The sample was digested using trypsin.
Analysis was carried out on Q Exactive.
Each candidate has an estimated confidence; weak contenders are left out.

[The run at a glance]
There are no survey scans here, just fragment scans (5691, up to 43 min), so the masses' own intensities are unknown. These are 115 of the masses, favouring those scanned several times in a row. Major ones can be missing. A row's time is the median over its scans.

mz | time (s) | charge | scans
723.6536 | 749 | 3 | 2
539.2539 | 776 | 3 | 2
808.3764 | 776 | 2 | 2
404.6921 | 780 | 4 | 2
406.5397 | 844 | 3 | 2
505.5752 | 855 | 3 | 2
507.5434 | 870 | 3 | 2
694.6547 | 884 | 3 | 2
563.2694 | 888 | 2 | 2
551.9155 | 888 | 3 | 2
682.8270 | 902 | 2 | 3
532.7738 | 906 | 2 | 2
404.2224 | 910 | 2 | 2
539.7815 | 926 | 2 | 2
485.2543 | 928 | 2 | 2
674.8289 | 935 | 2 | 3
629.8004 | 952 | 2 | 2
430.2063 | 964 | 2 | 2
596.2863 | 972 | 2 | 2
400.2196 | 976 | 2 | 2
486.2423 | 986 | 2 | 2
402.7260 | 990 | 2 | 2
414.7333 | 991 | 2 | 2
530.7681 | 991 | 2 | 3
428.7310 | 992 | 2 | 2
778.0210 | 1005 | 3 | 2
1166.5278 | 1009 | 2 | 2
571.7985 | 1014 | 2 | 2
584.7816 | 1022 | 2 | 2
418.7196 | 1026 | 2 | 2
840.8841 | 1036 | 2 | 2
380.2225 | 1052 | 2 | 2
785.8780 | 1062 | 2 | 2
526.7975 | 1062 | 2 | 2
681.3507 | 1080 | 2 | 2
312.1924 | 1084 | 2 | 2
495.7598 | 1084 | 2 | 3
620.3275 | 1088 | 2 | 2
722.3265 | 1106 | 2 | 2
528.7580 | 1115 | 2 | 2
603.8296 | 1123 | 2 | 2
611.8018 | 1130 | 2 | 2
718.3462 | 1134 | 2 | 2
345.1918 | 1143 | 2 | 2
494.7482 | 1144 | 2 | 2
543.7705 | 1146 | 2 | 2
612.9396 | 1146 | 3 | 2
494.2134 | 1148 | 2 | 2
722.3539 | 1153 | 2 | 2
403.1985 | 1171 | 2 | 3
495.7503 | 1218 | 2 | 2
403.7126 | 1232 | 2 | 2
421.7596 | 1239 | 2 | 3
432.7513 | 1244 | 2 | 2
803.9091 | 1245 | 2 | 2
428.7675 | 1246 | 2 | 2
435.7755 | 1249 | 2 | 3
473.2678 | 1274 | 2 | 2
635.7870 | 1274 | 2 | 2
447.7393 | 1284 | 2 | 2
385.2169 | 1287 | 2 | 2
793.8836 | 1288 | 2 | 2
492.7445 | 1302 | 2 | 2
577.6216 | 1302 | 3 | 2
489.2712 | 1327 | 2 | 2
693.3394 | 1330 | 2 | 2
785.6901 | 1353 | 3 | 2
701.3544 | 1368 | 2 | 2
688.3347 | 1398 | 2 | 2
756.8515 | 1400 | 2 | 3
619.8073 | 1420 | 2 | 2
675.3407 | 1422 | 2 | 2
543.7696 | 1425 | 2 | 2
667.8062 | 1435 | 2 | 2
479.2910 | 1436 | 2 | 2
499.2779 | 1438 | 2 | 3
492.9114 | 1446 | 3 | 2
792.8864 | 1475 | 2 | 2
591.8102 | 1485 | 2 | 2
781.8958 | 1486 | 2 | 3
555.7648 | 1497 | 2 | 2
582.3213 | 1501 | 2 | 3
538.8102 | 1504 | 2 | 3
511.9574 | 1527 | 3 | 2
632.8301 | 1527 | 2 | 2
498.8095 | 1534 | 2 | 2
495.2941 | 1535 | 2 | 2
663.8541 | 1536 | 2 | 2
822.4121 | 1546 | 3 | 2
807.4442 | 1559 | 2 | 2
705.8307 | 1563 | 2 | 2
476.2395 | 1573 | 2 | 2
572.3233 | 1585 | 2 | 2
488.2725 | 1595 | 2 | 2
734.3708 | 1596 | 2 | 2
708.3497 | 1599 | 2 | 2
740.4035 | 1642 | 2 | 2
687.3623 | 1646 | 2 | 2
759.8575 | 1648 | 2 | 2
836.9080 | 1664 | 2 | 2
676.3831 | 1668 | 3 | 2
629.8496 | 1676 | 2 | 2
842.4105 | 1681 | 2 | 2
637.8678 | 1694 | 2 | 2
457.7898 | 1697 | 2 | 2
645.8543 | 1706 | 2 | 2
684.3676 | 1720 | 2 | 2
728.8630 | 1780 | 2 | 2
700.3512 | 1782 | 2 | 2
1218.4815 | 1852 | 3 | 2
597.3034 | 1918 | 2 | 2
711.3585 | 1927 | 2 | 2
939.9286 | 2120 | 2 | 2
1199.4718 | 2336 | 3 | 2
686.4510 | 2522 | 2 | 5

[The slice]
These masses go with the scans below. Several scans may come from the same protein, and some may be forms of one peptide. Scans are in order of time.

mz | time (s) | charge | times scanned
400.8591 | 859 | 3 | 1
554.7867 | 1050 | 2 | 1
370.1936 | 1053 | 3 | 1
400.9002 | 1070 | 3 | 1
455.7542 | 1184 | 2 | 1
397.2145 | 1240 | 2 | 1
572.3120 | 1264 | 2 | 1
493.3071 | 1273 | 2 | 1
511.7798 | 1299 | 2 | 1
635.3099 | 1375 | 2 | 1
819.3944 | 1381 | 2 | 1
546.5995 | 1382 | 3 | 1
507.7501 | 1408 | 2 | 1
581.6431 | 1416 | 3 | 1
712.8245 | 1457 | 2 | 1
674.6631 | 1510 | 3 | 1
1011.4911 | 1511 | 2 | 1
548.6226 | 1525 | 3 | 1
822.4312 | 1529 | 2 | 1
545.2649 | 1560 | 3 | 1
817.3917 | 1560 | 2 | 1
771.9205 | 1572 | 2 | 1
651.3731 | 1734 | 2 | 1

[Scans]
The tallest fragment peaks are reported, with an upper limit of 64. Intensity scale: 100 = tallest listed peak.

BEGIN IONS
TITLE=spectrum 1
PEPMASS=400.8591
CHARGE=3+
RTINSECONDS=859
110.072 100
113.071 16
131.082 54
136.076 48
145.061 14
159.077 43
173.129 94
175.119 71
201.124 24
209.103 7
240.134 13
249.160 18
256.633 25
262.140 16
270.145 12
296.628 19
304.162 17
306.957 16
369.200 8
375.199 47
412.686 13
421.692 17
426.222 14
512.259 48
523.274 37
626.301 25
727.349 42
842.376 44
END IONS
Peak identities: 175.119 = y1 +R; 304.162 = y2 +E; 375.199 = y3 +A; 512.259 = y4 +H; 256.633 = y4 2+; 626.301 = y5 +N; 727.349 = y6 +T; 842.376 = y7 +D; 421.692 = y7 2+; 159.077 = b2 +TG; 412.686 = y7-H2O 2+; 131.082 = a2; 145.061 = internal-GS; 173.129 = internal-SL-CO; 201.124 = internal-SL; 209.103 = internal-HA; 110.072 = imm H
Rank 1: TGSLDTNHAER (0.99)

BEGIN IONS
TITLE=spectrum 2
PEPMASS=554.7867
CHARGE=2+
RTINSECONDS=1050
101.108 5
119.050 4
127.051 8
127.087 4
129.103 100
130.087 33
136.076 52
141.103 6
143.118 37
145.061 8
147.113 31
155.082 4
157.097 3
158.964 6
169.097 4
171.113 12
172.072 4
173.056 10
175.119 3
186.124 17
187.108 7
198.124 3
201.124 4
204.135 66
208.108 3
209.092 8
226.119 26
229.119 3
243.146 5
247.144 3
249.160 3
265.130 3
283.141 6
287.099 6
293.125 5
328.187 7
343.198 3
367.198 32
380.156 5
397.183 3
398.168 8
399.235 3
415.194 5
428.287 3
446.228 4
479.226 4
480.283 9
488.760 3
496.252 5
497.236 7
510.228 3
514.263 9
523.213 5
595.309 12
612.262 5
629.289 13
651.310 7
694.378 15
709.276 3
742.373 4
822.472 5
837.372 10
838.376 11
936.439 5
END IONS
Peak identities: 147.113 = y1 +K; 204.135 = y2 +G; 367.198 = y3 +Y; 480.283 = y4 +I; 595.309 = y5 +D; 694.378 = y6 +V; 822.472 = y7 +K; 173.056 = b2 +DG; 287.099 = b3 +N; 415.194 = b4 +K; 514.263 = b5 +V; 629.289 = b6 +D; 742.373 = b7 +I; 129.103 = y1-H2O; 130.087 = y1-NH3; 186.124 = y2-H2O; 187.108 = y2-NH3; 488.760 = y9-NH3 2+; 397.183 = b4-H2O; 398.168 = b4-NH3; 496.252 = b5-H2O; 497.236 = b5-NH3; 612.262 = b6-NH3; 145.061 = a2; 172.072 = internal-GN; 201.124 = internal-DI-CO; 229.119 = internal-DI; 243.146 = internal-NK; 328.187 = internal-VDI; 343.198 = internal-KVD; 399.235 = internal-GNKV; 101.108 = imm K; 136.076 = imm Y
Rank 1: DGNKVDIYGK (0.99)

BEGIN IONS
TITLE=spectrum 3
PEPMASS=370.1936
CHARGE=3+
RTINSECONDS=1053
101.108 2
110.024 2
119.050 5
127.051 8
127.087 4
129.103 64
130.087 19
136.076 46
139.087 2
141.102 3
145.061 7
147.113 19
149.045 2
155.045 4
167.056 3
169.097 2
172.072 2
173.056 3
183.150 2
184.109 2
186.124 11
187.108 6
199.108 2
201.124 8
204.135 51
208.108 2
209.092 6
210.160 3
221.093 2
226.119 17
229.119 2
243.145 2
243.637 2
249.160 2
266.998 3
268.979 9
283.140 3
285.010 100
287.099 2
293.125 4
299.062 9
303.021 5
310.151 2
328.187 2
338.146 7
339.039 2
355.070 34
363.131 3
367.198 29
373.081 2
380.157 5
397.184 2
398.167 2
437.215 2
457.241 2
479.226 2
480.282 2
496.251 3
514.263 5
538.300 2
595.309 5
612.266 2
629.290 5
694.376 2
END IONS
Same neutral mass as scan 2, in a different charge state and at about the same time. Shared peaks include scan 2's b5, b6, y1, y2, y3, y4, y5 and y6.
Peak identities: 147.113 = y1 +K; 204.135 = y2 +G; 367.198 = y3 +Y; 480.282 = y4 +I; 595.309 = y5 +D; 694.376 = y6 +V; 173.056 = b2 +DG; 287.099 = b3 +N; 514.263 = b5 +KV; 629.290 = b6 +D; 129.103 = y1-H2O; 130.087 = y1-NH3; 186.124 = y2-H2O; 187.108 = y2-NH3; 155.045 = b2-H2O; 397.184 = b4-H2O; 398.167 = b4-NH3; 496.251 = b5-H2O; 612.266 = b6-NH3; 145.061 = a2; 328.187 = internal-VDI; 457.241 = internal-NKVD; 101.108 = imm K; 136.076 = imm Y
Rank 1: DGNKVDIYGK (0.99)

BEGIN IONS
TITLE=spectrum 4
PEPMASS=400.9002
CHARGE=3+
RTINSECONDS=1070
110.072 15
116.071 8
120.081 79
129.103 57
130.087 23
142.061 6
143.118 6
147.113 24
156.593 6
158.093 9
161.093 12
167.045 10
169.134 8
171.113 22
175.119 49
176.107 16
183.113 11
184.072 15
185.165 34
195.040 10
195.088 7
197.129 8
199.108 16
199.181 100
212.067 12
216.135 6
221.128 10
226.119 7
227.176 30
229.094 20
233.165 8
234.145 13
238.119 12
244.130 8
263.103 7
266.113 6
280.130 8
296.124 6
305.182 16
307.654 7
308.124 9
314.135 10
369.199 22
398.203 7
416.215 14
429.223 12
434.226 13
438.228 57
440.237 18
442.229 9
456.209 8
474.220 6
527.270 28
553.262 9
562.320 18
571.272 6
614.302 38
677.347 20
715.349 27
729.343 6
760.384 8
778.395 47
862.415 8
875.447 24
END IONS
Peak identities: 147.113 = y1 +K; 234.145 = y2 +S; 305.182 = y3 +A; 434.226 = y4 +E; 562.320 = y5 +K; 677.347 = y6 +D; 778.395 = y7 +T; 875.447 = y8 +P; 438.228 = y8 2+; 227.176 = b2 +LI; 129.103 = y1-H2O; 130.087 = y1-NH3; 216.135 = y2-H2O; 416.215 = y4-H2O; 760.384 = y7-H2O; 429.223 = y8-H2O 2+; 199.181 = a2; 296.124 = internal-PTD-H2O; 314.135 = internal-PTD; 442.229 = internal-PTDK; 474.220 = internal-TDKE; 571.272 = internal-PTDKE
Rank 1: LIVPTDKEASK (0.99)

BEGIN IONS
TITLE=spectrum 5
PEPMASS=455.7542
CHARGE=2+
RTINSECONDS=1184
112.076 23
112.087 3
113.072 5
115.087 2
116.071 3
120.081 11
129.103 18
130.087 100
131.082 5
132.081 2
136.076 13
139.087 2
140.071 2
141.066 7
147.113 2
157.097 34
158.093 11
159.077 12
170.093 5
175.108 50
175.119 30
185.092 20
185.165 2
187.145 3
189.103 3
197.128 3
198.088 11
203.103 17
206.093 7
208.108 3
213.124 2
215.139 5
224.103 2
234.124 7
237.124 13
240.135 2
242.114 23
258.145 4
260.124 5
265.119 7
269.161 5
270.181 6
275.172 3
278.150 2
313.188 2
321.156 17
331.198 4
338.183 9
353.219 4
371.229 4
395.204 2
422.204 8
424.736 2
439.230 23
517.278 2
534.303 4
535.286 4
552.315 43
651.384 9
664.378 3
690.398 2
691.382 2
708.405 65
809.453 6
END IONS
Peak identities: 175.119 = y1 +R; 338.183 = y2 +Y; 439.230 = y3 +T; 552.315 = y4 +L; 651.384 = y5 +V; 708.405 = y6 +G; 809.453 = y7 +T; 203.103 = b2 +TT; 260.124 = b3 +G; 158.093 = y1-NH3; 321.156 = y2-NH3; 422.204 = y3-NH3; 534.303 = y4-H2O; 535.286 = y4-NH3; 690.398 = y6-H2O; 691.382 = y6-NH3; 185.092 = b2-H2O; 242.114 = b3-H2O; 175.108 = a2; 129.103 = internal-GV-CO; 131.082 = internal-TG-CO; 141.066 = internal-TG-H2O; 157.097 = internal-GV; 159.077 = internal-TG; 187.145 = internal-LT-CO; 197.128 = internal-LT-H2O; 215.139 = internal-LT; 237.124 = internal-TY-CO; 240.135 = internal-TGV-H2O; 258.145 = internal-TGV; 265.119 = internal-TY; 270.181 = internal-GVL; 371.229 = internal-TGVL; 112.087 = imm R-NH3; 136.076 = imm Y
Rank 1: TTGVLTYR (0.99)

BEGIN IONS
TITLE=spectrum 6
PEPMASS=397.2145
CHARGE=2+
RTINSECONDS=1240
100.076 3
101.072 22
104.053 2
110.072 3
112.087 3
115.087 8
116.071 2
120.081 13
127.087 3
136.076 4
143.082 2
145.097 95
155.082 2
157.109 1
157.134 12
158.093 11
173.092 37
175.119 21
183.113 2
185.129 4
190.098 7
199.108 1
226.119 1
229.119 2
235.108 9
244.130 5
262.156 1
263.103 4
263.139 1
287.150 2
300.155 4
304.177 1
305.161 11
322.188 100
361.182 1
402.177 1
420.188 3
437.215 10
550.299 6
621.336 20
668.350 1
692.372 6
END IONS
Peak identities: 175.119 = y1 +R; 322.188 = y2 +F; 437.215 = y3 +D; 550.299 = y4 +I; 621.336 = y5 +A; 692.372 = y6 +A; 173.092 = b2 +TA; 244.130 = b3 +A; 157.109 = y1-H2O; 158.093 = y1-NH3; 304.177 = y2-H2O; 305.161 = y2-NH3; 420.188 = y3-NH3; 155.082 = b2-H2O; 226.119 = b3-H2O; 145.097 = a2; 115.087 = internal-AA-CO; 143.082 = internal-AA; 157.134 = internal-AI-CO; 185.129 = internal-AI; 229.119 = internal-ID; 235.108 = internal-DF-CO; 263.103 = internal-DF; 300.155 = internal-AID; 112.087 = imm R-NH3; 120.081 = imm F
Rank 1: TAAIDFR (0.99)

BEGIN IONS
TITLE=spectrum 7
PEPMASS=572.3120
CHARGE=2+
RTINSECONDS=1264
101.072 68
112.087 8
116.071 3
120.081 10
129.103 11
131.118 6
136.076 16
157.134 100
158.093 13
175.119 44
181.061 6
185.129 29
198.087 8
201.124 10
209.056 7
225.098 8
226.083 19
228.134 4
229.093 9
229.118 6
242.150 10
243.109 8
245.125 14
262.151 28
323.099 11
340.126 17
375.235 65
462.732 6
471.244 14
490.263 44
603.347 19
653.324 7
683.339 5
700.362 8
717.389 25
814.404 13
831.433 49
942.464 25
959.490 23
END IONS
Peak identities: 175.119 = y1 +R; 262.151 = y2 +S; 375.235 = y3 +L; 490.263 = y4 +D; 603.347 = y5 +L; 717.389 = y6 +N; 831.433 = y7 +N; 959.490 = y8 +Q; 185.129 = b2 +AL; 158.093 = y1-NH3; 245.125 = y2-NH3; 700.362 = y6-NH3; 814.404 = y7-NH3; 942.464 = y8-NH3; 471.244 = y8-H2O 2+; 157.134 = a2; 201.124 = internal-LS; 228.134 = internal-NL; 229.093 = internal-NN; 229.118 = internal-LD; 242.150 = internal-LQ; 243.109 = internal-QN; 101.072 = imm Q; 112.087 = imm R-NH3
Rank 1: ALQNNLDLSR (0.99)

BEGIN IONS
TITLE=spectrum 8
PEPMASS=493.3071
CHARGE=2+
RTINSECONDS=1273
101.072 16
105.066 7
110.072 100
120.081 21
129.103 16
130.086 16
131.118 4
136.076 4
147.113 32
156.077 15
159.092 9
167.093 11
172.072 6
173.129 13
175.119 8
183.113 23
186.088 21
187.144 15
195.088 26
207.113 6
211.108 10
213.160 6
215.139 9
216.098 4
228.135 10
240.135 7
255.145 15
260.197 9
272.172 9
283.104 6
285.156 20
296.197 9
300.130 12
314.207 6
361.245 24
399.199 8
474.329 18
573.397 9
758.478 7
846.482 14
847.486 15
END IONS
Peak identities: 147.113 = y1 +K; 260.197 = y2 +I; 361.245 = y3 +T; 474.329 = y4 +I; 573.397 = y5 +V; 758.478 = y7 +GQ; 228.135 = b2 +LN; 285.156 = b3 +G; 129.103 = y1-H2O; 130.086 = y1-NH3; 211.108 = b2-NH3; 296.197 = internal-VIT-H2O; 300.130 = internal-NGQ; 314.207 = internal-VIT; 399.199 = internal-NGQV; 101.072 = imm Q
Rank 1: LNGQVITIK (0.99)

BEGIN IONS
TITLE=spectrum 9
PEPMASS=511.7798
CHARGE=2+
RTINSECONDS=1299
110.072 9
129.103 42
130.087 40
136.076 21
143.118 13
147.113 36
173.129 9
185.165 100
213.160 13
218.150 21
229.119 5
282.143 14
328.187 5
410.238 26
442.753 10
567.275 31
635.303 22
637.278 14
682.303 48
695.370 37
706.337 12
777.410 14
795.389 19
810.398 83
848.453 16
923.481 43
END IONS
Peak identities: 147.113 = y1 +K; 218.150 = y2 +A; 695.370 = y7; 810.398 = y8 +D; 923.481 = y9 +L; 213.160 = b2 +VL; 328.187 = b3 +D; 635.303 = b6 +AVD[+21.9819]; 706.337 = b7 +A; 129.103 = y1-H2O; 130.087 = y1-NH3; 185.165 = a2; 229.119 = internal-LD
Rank 1: VLDAVDAVAK plus a sodium ion in place of a proton (+21.982 Da), site not determined (0.90)

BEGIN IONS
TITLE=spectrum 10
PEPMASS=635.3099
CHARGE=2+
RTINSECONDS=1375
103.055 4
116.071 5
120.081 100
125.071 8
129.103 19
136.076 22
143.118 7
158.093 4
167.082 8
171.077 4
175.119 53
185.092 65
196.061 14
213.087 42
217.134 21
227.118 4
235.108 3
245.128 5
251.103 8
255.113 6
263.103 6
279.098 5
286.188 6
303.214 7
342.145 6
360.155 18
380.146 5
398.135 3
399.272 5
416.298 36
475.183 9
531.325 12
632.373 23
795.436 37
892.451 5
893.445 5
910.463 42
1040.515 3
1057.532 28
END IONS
Peak identities: 175.119 = y1 +R; 303.214 = y2 +K; 416.298 = y3 +L; 531.325 = y4 +D; 632.373 = y5 +T; 795.436 = y6 +Y; 910.463 = y7 +D; 1057.532 = y8 +F; 213.087 = b2 +DP; 360.155 = b3 +F; 475.183 = b4 +D; 158.093 = y1-NH3; 286.188 = y2-NH3; 399.272 = y3-NH3; 892.451 = y7-H2O; 893.445 = y7-NH3; 1040.515 = y8-NH3; 342.145 = b3-H2O; 185.092 = a2; 217.134 = internal-PF-CO; 235.108 = internal-FD-CO; 245.128 = internal-PF; 251.103 = internal-DY-CO; 263.103 = internal-FD; 279.098 = internal-DY; 380.146 = internal-DYT; 120.081 = imm F; 136.076 = imm Y
Rank 1: DPFDYTDLKR (0.99)

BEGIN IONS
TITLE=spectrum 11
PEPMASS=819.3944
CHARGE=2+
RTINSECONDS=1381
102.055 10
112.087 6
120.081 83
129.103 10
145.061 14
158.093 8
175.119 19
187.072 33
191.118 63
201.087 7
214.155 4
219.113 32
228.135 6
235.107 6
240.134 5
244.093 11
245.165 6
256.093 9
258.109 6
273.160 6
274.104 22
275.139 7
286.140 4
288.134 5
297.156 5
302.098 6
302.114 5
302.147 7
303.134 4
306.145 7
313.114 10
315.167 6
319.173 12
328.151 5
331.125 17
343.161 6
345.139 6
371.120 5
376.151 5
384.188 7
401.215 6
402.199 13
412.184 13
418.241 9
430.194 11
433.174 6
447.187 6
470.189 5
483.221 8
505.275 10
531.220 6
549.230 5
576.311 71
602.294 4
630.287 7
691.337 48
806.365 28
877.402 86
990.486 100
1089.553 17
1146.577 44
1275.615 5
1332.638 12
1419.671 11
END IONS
Peak identities: 175.119 = y1 +R; 319.173 = y3 +GS; 418.241 = y4 +V; 505.275 = y5 +S; 576.311 = y6 +A; 691.337 = y7 +D; 806.365 = y8 +D; 877.402 = y9 +A; 990.486 = y10 +I; 1089.553 = y11 +V; 1146.577 = y12 +G; 1275.615 = y13 +E; 1332.638 = y14 +G; 1419.671 = y15 +S; 219.113 = b2 +AF; 306.145 = b3 +S; 549.230 = b6 +GEG; 158.093 = y1-NH3; 302.147 = y3-NH3; 401.215 = y4-NH3; 288.134 = b3-H2O; 531.220 = b6-H2O; 630.287 = b7-H2O; 191.118 = a2; 145.061 = internal-SG; 187.072 = internal-GE; 235.107 = internal-FS; 244.093 = internal-GEG; 256.093 = internal-SGE-H2O; 274.104 = internal-SGE; 286.140 = internal-EGV; 302.098 = internal-ADD; 315.167 = internal-ASVG; 331.125 = internal-SGEG; 343.161 = internal-GEGV; 102.055 = imm E; 112.087 = imm R-NH3; 120.081 = imm F
Rank 1: AFSGEGVIADDASVGSR (0.99)

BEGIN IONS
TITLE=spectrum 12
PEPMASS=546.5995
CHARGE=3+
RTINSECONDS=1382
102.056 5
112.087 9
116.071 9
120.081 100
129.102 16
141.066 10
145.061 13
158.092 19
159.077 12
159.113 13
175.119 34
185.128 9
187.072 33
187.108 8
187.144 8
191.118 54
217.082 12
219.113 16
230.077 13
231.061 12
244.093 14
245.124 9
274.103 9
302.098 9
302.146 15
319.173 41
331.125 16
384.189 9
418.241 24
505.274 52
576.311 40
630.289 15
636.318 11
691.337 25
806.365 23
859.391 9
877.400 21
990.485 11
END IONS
Same neutral mass as scan 11, in a different charge state and at about the same time. The peaks in common include that scan's y3, y4, y5, y6, y7, y8, y9 and y10.
Peak identities: 175.119 = y1 +R; 319.173 = y3 +GS; 418.241 = y4 +V; 505.274 = y5 +S; 576.311 = y6 +A; 691.337 = y7 +D; 806.365 = y8 +D; 877.400 = y9 +A; 990.485 = y10 +I; 219.113 = b2 +AF; 158.092 = y1-NH3; 245.124 = y2-NH3; 302.146 = y3-NH3; 859.391 = y9-H2O; 630.289 = b7-H2O; 191.118 = a2; 141.066 = internal-AS-H2O; 145.061 = internal-SG; 159.077 = internal-AS; 159.113 = internal-SV-CO; 185.128 = internal-IA; 187.072 = internal-GE; 187.108 = internal-SV; 231.061 = internal-DD; 244.093 = internal-GEG; 274.103 = internal-SGE; 302.098 = internal-ADD; 331.125 = internal-SGEG; 102.056 = imm E; 112.087 = imm R-NH3; 120.081 = imm F
Rank 1: AFSGEGVIADDASVGSR (0.99)

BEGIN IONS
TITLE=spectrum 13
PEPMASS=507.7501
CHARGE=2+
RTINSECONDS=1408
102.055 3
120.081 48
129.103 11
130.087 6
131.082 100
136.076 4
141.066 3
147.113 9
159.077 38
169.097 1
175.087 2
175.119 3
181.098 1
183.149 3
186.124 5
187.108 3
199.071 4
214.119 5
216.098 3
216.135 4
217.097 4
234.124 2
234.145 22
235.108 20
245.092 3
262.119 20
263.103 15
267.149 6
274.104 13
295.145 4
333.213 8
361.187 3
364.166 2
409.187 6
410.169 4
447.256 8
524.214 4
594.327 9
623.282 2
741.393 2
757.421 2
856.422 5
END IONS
Peak identities: 147.113 = y1 +K; 234.145 = y2 +S; 333.213 = y3 +V; 447.256 = y4 +N; 594.327 = y5 +F; 741.393 = y6 +F; 856.422 = y7 +D; 159.077 = b2 +SA; 274.104 = b3 +D; 129.103 = y1-H2O; 130.087 = y1-NH3; 216.135 = y2-H2O; 141.066 = b2-H2O; 131.082 = a2; 169.097 = internal-VS-H2O; 186.124 = internal-NV-CO; 187.108 = internal-VS; 214.119 = internal-NV; 234.124 = internal-FN-CO; 235.108 = internal-DF-CO; 262.119 = internal-FN; 263.103 = internal-DF; 267.149 = internal-FF-CO; 295.145 = internal-FF; 361.187 = internal-FNV; 409.187 = internal-FFN; 410.169 = internal-DFF; 524.214 = internal-DFFN; 120.081 = imm F
Rank 1: SADFFNVSK (0.99)

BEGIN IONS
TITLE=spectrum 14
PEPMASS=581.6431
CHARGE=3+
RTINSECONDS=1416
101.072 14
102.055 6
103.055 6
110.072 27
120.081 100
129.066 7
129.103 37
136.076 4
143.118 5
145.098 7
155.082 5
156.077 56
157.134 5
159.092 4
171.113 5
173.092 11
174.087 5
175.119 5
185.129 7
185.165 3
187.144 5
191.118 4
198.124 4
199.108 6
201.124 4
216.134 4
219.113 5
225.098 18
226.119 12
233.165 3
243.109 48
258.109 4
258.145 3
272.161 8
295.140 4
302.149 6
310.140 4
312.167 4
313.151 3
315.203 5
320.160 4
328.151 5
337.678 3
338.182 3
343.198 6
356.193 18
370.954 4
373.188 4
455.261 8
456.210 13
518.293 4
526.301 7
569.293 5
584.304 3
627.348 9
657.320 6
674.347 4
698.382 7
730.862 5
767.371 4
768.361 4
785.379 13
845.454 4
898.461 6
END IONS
Peak identities: 156.077 = y1 +H; 243.109 = y2 +S; 356.193 = y3 +I; 455.261 = y4 +V; 526.301 = y5 +A; 627.348 = y6 +T; 698.382 = y7 +A; 845.454 = y8 +F; 657.320 = b6; 785.379 = b7 +Q; 898.461 = b8 +L; 225.098 = y2-H2O; 338.182 = y3-H2O; 312.167 = b3-H2O; 313.151 = b3-NH3; 320.160 = b6-H2O 2+; 767.371 = b7-H2O; 768.361 = b7-NH3; 174.087 = a2; 143.118 = internal-AV-CO; 145.098 = internal-AT-CO; 155.082 = internal-AT-H2O; 171.113 = internal-AV; 173.092 = internal-AT; 191.118 = internal-FA-CO; 198.124 = internal-SK-H2O; 199.108 = internal-PT; 201.124 = internal-IS; 216.134 = internal-SK; 219.113 = internal-FA; 258.109 = internal-EQ; 272.161 = internal-TAV; 310.140 = internal-PTE-H2O; 328.151 = internal-PTE; 343.198 = internal-ATAV; 456.210 = internal-PTEQ; 569.293 = internal-PTEQL; 101.072 = imm Q; 102.055 = imm E; 110.072 = imm H; 120.081 = imm F
Rank 1: NSKPTEQLFATAVISH (0.99)

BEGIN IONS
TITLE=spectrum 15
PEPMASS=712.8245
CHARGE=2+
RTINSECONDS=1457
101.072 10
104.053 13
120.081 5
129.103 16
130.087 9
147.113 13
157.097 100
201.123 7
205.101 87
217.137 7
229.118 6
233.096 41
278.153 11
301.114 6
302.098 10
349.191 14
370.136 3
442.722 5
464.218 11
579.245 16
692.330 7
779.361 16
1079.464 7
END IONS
Peak identities: 147.113 = y1 +K; 278.153 = y2 +M; 349.191 = y3 +A; 464.218 = y4 +D; 579.245 = y5 +D; 692.330 = y6 +I; 779.361 = y7 +S; 1079.464 = y10 +DNA; 233.096 = b2 +TM; 129.103 = y1-H2O; 130.087 = y1-NH3; 205.101 = a2; 201.123 = internal-SI; 229.118 = internal-LD; 301.114 = internal-DNA; 302.098 = internal-DDA; 104.053 = imm M
Rank 1: TMLDNASIDDAMK (0.99)

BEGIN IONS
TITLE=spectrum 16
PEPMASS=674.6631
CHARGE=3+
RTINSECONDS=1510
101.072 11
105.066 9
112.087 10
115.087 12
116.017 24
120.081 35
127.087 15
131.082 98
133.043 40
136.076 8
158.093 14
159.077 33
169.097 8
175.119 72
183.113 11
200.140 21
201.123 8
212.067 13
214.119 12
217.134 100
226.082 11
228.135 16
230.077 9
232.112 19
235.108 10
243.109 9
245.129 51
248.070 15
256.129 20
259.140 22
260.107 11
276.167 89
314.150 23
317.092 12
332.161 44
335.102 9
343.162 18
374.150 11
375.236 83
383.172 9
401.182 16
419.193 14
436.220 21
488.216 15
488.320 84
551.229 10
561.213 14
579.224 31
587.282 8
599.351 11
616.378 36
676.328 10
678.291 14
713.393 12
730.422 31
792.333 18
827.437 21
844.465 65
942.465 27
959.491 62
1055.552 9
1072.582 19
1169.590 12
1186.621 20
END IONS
Peak identities: 175.119 = y1 +R; 276.167 = y2 +T; 375.236 = y3 +V; 488.320 = y4 +L; 616.378 = y5 +Q; 730.422 = y6 +N; 844.465 = y7 +N; 959.491 = y8 +D; 1072.582 = y9 +L; 1186.621 = y10 +N; 159.077 = b2 +SA; 256.129 = b3 +P; 158.093 = y1-NH3; 259.140 = y2-NH3; 599.351 = y5-NH3; 713.393 = y6-NH3; 827.437 = y7-NH3; 942.465 = y8-NH3; 1055.552 = y9-NH3; 1169.590 = y10-NH3; 131.082 = a2; 228.135 = a3; 169.097 = internal-AP; 183.113 = internal-VT-H2O; 201.123 = internal-VT; 214.119 = internal-VN; 217.134 = internal-PF-CO; 230.077 = internal-DN; 232.112 = internal-C[+57.0215]V-CO; 235.108 = internal-FS; 243.109 = internal-NQ; 245.129 = internal-PF; 248.070 = internal-SC[+57.0215]; 260.107 = internal-C[+57.0215]V; 314.150 = internal-PFS-H2O; 317.092 = internal-SSC[+57.0215]-H2O; 332.161 = internal-PFS; 335.102 = internal-SSC[+57.0215]; 343.162 = internal-NLD; 374.150 = internal-C[+57.0215]VN; 419.193 = internal-PFSS; 579.224 = internal-PFSSC[+57.0215]; 678.291 = internal-PFSSC[+57.0215]V; 101.072 = imm Q; 112.087 = imm R-NH3; 120.081 = imm F; 133.043 = imm C(cam)
Rank 1: SAPFSSC[+57.0215]VNLDNNQLVTR (0.99)

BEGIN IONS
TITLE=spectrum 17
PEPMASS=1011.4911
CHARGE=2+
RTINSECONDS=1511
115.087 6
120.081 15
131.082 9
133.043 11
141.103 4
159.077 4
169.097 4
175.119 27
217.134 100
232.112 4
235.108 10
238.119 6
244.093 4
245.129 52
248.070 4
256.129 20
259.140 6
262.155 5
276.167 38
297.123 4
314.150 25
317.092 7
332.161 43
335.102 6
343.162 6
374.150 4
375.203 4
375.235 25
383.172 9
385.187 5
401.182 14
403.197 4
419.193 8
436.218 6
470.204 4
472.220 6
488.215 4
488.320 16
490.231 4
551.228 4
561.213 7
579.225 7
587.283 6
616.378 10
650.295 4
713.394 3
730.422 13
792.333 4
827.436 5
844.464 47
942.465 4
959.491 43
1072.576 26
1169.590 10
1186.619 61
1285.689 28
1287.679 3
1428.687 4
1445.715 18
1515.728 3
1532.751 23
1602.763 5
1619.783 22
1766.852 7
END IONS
Same neutral mass as scan 16, at another charge and at about the same time. Recurring here: that scan's y3, y4, y5, y6, y7, y8, y9 and y10.
Peak identities: 175.119 = y1 +R; 276.167 = y2 +T; 375.235 = y3 +V; 488.320 = y4 +L; 616.378 = y5 +Q; 730.422 = y6 +N; 844.464 = y7 +N; 959.491 = y8 +D; 1072.576 = y9 +L; 1186.619 = y10 +N; 1285.689 = y11 +V; 1445.715 = y12 +C[+57.0215]; 1532.751 = y13 +S; 1619.783 = y14 +S; 1766.852 = y15 +F; 159.077 = b2 +SA; 256.129 = b3 +P; 403.197 = b4 +F; 490.231 = b5 +S; 259.140 = y2-NH3; 713.394 = y6-NH3; 827.436 = y7-NH3; 942.465 = y8-NH3; 1169.590 = y10-NH3; 1428.687 = y12-NH3; 1515.728 = y13-NH3; 1602.763 = y14-NH3; 238.119 = b3-H2O; 385.187 = b4-H2O; 472.220 = b5-H2O; 131.082 = a2; 375.203 = a4; 141.103 = internal-AP-CO; 169.097 = internal-AP; 217.134 = internal-PF-CO; 235.108 = internal-FS; 245.129 = internal-PF; 248.070 = internal-SC[+57.0215]; 314.150 = internal-PFS-H2O; 317.092 = internal-SSC[+57.0215]-H2O; 332.161 = internal-PFS; 335.102 = internal-SSC[+57.0215]; 343.162 = internal-NLD; 374.150 = internal-C[+57.0215]VN; 419.193 = internal-PFSS; 579.225 = internal-PFSSC[+57.0215]; 120.081 = imm F; 133.043 = imm C(cam)
Rank 1: SAPFSSC[+57.0215]VNLDNNQLVTR (0.99)

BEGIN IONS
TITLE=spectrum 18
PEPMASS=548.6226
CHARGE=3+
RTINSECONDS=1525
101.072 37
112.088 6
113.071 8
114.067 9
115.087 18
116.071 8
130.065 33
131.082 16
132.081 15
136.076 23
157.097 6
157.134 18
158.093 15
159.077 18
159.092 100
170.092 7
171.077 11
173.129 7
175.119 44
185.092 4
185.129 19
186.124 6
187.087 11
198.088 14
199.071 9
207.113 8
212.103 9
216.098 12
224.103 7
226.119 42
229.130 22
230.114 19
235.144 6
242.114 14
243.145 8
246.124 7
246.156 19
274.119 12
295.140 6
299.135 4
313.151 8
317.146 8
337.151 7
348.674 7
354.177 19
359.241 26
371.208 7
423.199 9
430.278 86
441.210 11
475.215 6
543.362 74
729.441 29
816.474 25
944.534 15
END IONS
Peak identities: 175.119 = y1 +R; 246.156 = y2 +A; 359.241 = y3 +I; 430.278 = y4 +A; 543.362 = y5 +L; 729.441 = y6 +W; 816.474 = y7 +S; 944.534 = y8 +Q; 159.077 = b2 +AS; 475.215 = b5 +TQS; 158.093 = y1-NH3; 229.130 = y2-NH3; 242.114 = b3-H2O; 131.082 = a2; 157.097 = internal-SP-CO; 157.134 = internal-LA-CO; 185.092 = internal-SP; 185.129 = internal-LA; 198.088 = internal-QS-H2O; 212.103 = internal-TQ-H2O; 216.098 = internal-QS; 226.119 = internal-PQ; 230.114 = internal-TQ; 246.124 = internal-SW-CO; 274.119 = internal-SW; 295.140 = internal-QSP-H2O; 299.135 = internal-STQ-H2O; 313.151 = internal-QSP; 317.146 = internal-STQ; 354.177 = internal-PQQ; 371.208 = internal-WLA; 441.210 = internal-QSPQ; 101.072 = imm Q; 112.088 = imm R-NH3; 159.092 = imm W
Rank 1: ASTQSPQQSWLAIAR (0.99)

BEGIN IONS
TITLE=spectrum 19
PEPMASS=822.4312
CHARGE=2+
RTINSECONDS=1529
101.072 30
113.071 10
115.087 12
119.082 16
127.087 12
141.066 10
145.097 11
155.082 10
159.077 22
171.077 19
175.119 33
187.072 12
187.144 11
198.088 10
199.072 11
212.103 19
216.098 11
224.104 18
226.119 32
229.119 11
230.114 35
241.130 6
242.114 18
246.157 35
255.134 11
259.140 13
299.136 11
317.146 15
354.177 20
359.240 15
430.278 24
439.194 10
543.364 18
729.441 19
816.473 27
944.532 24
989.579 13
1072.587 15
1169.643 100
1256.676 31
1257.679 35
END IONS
Same neutral mass as scan 18, at another charge and at about the same time. Recurring here: that scan's y1, y2, y3, y4, y5, y6, y7 and y8.
Peak identities: 175.119 = y1 +R; 246.157 = y2 +A; 359.240 = y3 +I; 430.278 = y4 +A; 543.364 = y5 +L; 729.441 = y6 +W; 816.473 = y7 +S; 944.532 = y8 +Q; 1072.587 = y9 +Q; 1169.643 = y10 +P; 1256.676 = y11 +S; 159.077 = b2 +AS; 141.066 = b2-H2O; 242.114 = b3-H2O; 198.088 = internal-QS-H2O; 212.103 = internal-TQ-H2O; 216.098 = internal-QS; 226.119 = internal-PQ; 230.114 = internal-TQ; 299.136 = internal-STQ-H2O; 317.146 = internal-STQ; 354.177 = internal-PQQ; 101.072 = imm Q; 1257.679 = y11 M+1
Rank 1: ASTQSPQQSWLAIAR (0.99)

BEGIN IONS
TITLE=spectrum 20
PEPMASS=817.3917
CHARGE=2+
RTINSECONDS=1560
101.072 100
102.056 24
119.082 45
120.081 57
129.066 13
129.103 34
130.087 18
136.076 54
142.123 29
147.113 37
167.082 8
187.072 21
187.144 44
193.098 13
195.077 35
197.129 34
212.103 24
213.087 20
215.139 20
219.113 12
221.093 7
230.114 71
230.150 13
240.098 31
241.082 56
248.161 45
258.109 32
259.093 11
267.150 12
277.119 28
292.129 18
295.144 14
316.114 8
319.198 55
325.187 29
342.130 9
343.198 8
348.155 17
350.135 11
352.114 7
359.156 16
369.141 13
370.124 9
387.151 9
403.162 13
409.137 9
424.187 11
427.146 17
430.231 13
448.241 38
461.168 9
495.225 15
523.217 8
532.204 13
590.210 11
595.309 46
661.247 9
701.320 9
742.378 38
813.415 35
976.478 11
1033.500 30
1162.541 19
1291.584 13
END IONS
Peak identities: 147.113 = y1 +K; 248.161 = y2 +T; 319.198 = y3 +A; 448.241 = y4 +E; 595.309 = y5 +F; 742.378 = y6 +F; 813.415 = y7 +A; 976.478 = y8 +Y; 1033.500 = y9 +G; 1162.541 = y10 +E; 1291.584 = y11 +E; 215.139 = b2 +IT; 343.198 = b3 +Q; 129.103 = y1-H2O; 130.087 = y1-NH3; 230.150 = y2-H2O; 430.231 = y4-H2O; 701.320 = y12-H2O 2+; 197.129 = b2-H2O; 325.187 = b3-H2O; 187.144 = a2; 187.072 = internal-EG; 193.098 = internal-GY-CO; 212.103 = internal-TQ-H2O; 219.113 = internal-AF; 221.093 = internal-GY; 230.114 = internal-TQ; 240.098 = internal-QE-H2O; 241.082 = internal-EE-H2O; 258.109 = internal-QE; 259.093 = internal-EE; 267.150 = internal-FF-CO; 277.119 = internal-FE; 292.129 = internal-GYA; 295.144 = internal-FF; 316.114 = internal-EEG; 348.155 = internal-FEA; 350.135 = internal-EGY; 359.156 = internal-TQE; 369.141 = internal-QEE-H2O; 387.151 = internal-QEE; 424.187 = internal-FFE; 495.225 = internal-AFFE; 101.072 = imm Q; 102.056 = imm E; 120.081 = imm F; 136.076 = imm Y
Rank 1: ITQEEGYAFFEATK (0.99)

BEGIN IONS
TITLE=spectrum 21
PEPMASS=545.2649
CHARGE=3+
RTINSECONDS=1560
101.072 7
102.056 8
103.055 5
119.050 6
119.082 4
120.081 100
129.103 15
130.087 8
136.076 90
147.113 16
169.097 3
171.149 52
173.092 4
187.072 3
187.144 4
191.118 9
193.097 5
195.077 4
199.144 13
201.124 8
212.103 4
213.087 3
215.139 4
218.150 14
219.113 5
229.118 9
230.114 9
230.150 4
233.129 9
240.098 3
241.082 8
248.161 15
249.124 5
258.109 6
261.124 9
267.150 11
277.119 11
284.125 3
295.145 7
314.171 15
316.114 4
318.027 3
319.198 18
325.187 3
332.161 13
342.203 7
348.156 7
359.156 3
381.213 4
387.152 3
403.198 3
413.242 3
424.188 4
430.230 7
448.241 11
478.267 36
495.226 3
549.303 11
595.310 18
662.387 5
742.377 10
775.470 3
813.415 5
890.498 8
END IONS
The same neutral mass as scan 20, at another charge and at about the same time. The peaks in common include that scan's b2, y1, y2, y3, y4, y5, y6 and y7.
Peak identities: 147.113 = y1 +K; 248.161 = y2 +T; 319.198 = y3 +A; 448.241 = y4 +E; 595.310 = y5 +F; 742.377 = y6 +F; 813.415 = y7 +A; 215.139 = b2 +IT; 129.103 = y1-H2O; 130.087 = y1-NH3; 230.150 = y2-H2O; 430.230 = y4-H2O; 325.187 = b3-H2O; 187.144 = a2; 173.092 = internal-AT; 187.072 = internal-EG; 191.118 = internal-AF-CO; 212.103 = internal-TQ-H2O; 219.113 = internal-AF; 230.114 = internal-TQ; 240.098 = internal-QE-H2O; 249.124 = internal-FE-CO; 258.109 = internal-QE; 267.150 = internal-FF-CO; 277.119 = internal-FE; 295.145 = internal-FF; 316.114 = internal-EEG; 348.156 = internal-FEA; 359.156 = internal-TQE; 387.152 = internal-QEE; 424.188 = internal-FFE; 495.226 = internal-AFFE; 101.072 = imm Q; 102.056 = imm E; 120.081 = imm F; 136.076 = imm Y
Rank 1: ITQEEGYAFFEATK (0.99)

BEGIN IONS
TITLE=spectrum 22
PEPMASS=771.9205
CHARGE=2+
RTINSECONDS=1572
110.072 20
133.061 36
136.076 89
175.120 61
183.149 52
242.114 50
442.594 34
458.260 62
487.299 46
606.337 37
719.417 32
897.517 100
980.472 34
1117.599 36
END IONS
Peak identities: 175.120 = y1 +R; 487.299 = y4 +IQA; 897.517 = y8; 1117.599 = y10 +GY; 242.114 = b3 +SGP; 136.076 = imm Y
Rank 1: SGPLAGYPVVDIQAR (0.90)

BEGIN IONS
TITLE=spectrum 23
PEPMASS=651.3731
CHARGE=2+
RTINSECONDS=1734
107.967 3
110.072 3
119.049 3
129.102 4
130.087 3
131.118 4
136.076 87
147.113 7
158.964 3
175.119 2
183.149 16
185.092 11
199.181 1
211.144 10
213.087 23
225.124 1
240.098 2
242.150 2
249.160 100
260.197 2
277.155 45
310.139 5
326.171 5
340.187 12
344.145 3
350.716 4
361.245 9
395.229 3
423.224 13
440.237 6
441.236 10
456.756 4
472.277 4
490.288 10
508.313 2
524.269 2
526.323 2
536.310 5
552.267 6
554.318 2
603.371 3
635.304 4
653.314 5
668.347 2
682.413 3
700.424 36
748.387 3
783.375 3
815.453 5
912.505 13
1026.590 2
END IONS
Peak identities: 147.113 = y1 +K; 260.197 = y2 +L; 361.245 = y3 +T; 490.288 = y4 +E; 603.371 = y5 +I; 700.424 = y6 +P; 350.716 = y6 2+; 815.453 = y7 +D; 912.505 = y8 +P; 456.756 = y8 2+; 277.155 = b2 +YL; 129.102 = y1-H2O; 130.087 = y1-NH3; 472.277 = y4-H2O; 682.413 = y6-H2O; 249.160 = a2; 183.149 = internal-LP-CO; 185.092 = internal-PD-CO; 211.144 = internal-LP; 213.087 = internal-PD; 310.139 = internal-PDP; 326.171 = internal-LPD; 340.187 = internal-PIE; 423.224 = internal-LPDP; 441.236 = internal-PIET; 552.267 = internal-PDPIE; 554.318 = internal-PIETL; 653.314 = internal-PDPIET; 136.076 = imm Y
Rank 1: YLLPDPIETLK (0.99)

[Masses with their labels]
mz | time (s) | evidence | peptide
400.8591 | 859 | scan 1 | TGSLDTNHAER
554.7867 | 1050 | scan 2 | DGNKVDIYGK
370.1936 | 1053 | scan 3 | DGNKVDIYGK
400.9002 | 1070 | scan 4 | LIVPTDKEASK
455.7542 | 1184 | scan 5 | TTGVLTYR
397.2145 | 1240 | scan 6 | TAAIDFR
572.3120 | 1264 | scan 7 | ALQNNLDLSR
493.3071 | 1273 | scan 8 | LNGQVITIK
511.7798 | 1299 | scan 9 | VLDAVDAVAK with a sodium ion in place of a proton (+21.982 Da) (unlocalised)
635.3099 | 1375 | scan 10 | DPFDYTDLKR
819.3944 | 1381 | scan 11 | AFSGEGVIADDASVGSR
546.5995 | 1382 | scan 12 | AFSGEGVIADDASVGSR
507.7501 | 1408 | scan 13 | SADFFNVSK
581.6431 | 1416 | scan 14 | NSKPTEQLFATAVISH
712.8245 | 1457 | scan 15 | TMLDNASIDDAMK
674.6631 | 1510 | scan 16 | SAPFSSC[+57.0215]VNLDNNQLVTR
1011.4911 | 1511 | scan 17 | SAPFSSC[+57.0215]VNLDNNQLVTR
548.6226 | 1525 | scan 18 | ASTQSPQQSWLAIAR
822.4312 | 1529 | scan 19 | ASTQSPQQSWLAIAR
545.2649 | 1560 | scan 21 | ITQEEGYAFFEATK
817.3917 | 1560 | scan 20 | ITQEEGYAFFEATK
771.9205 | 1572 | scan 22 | SGPLAGYPVVDIQAR
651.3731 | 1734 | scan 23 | YLLPDPIETLK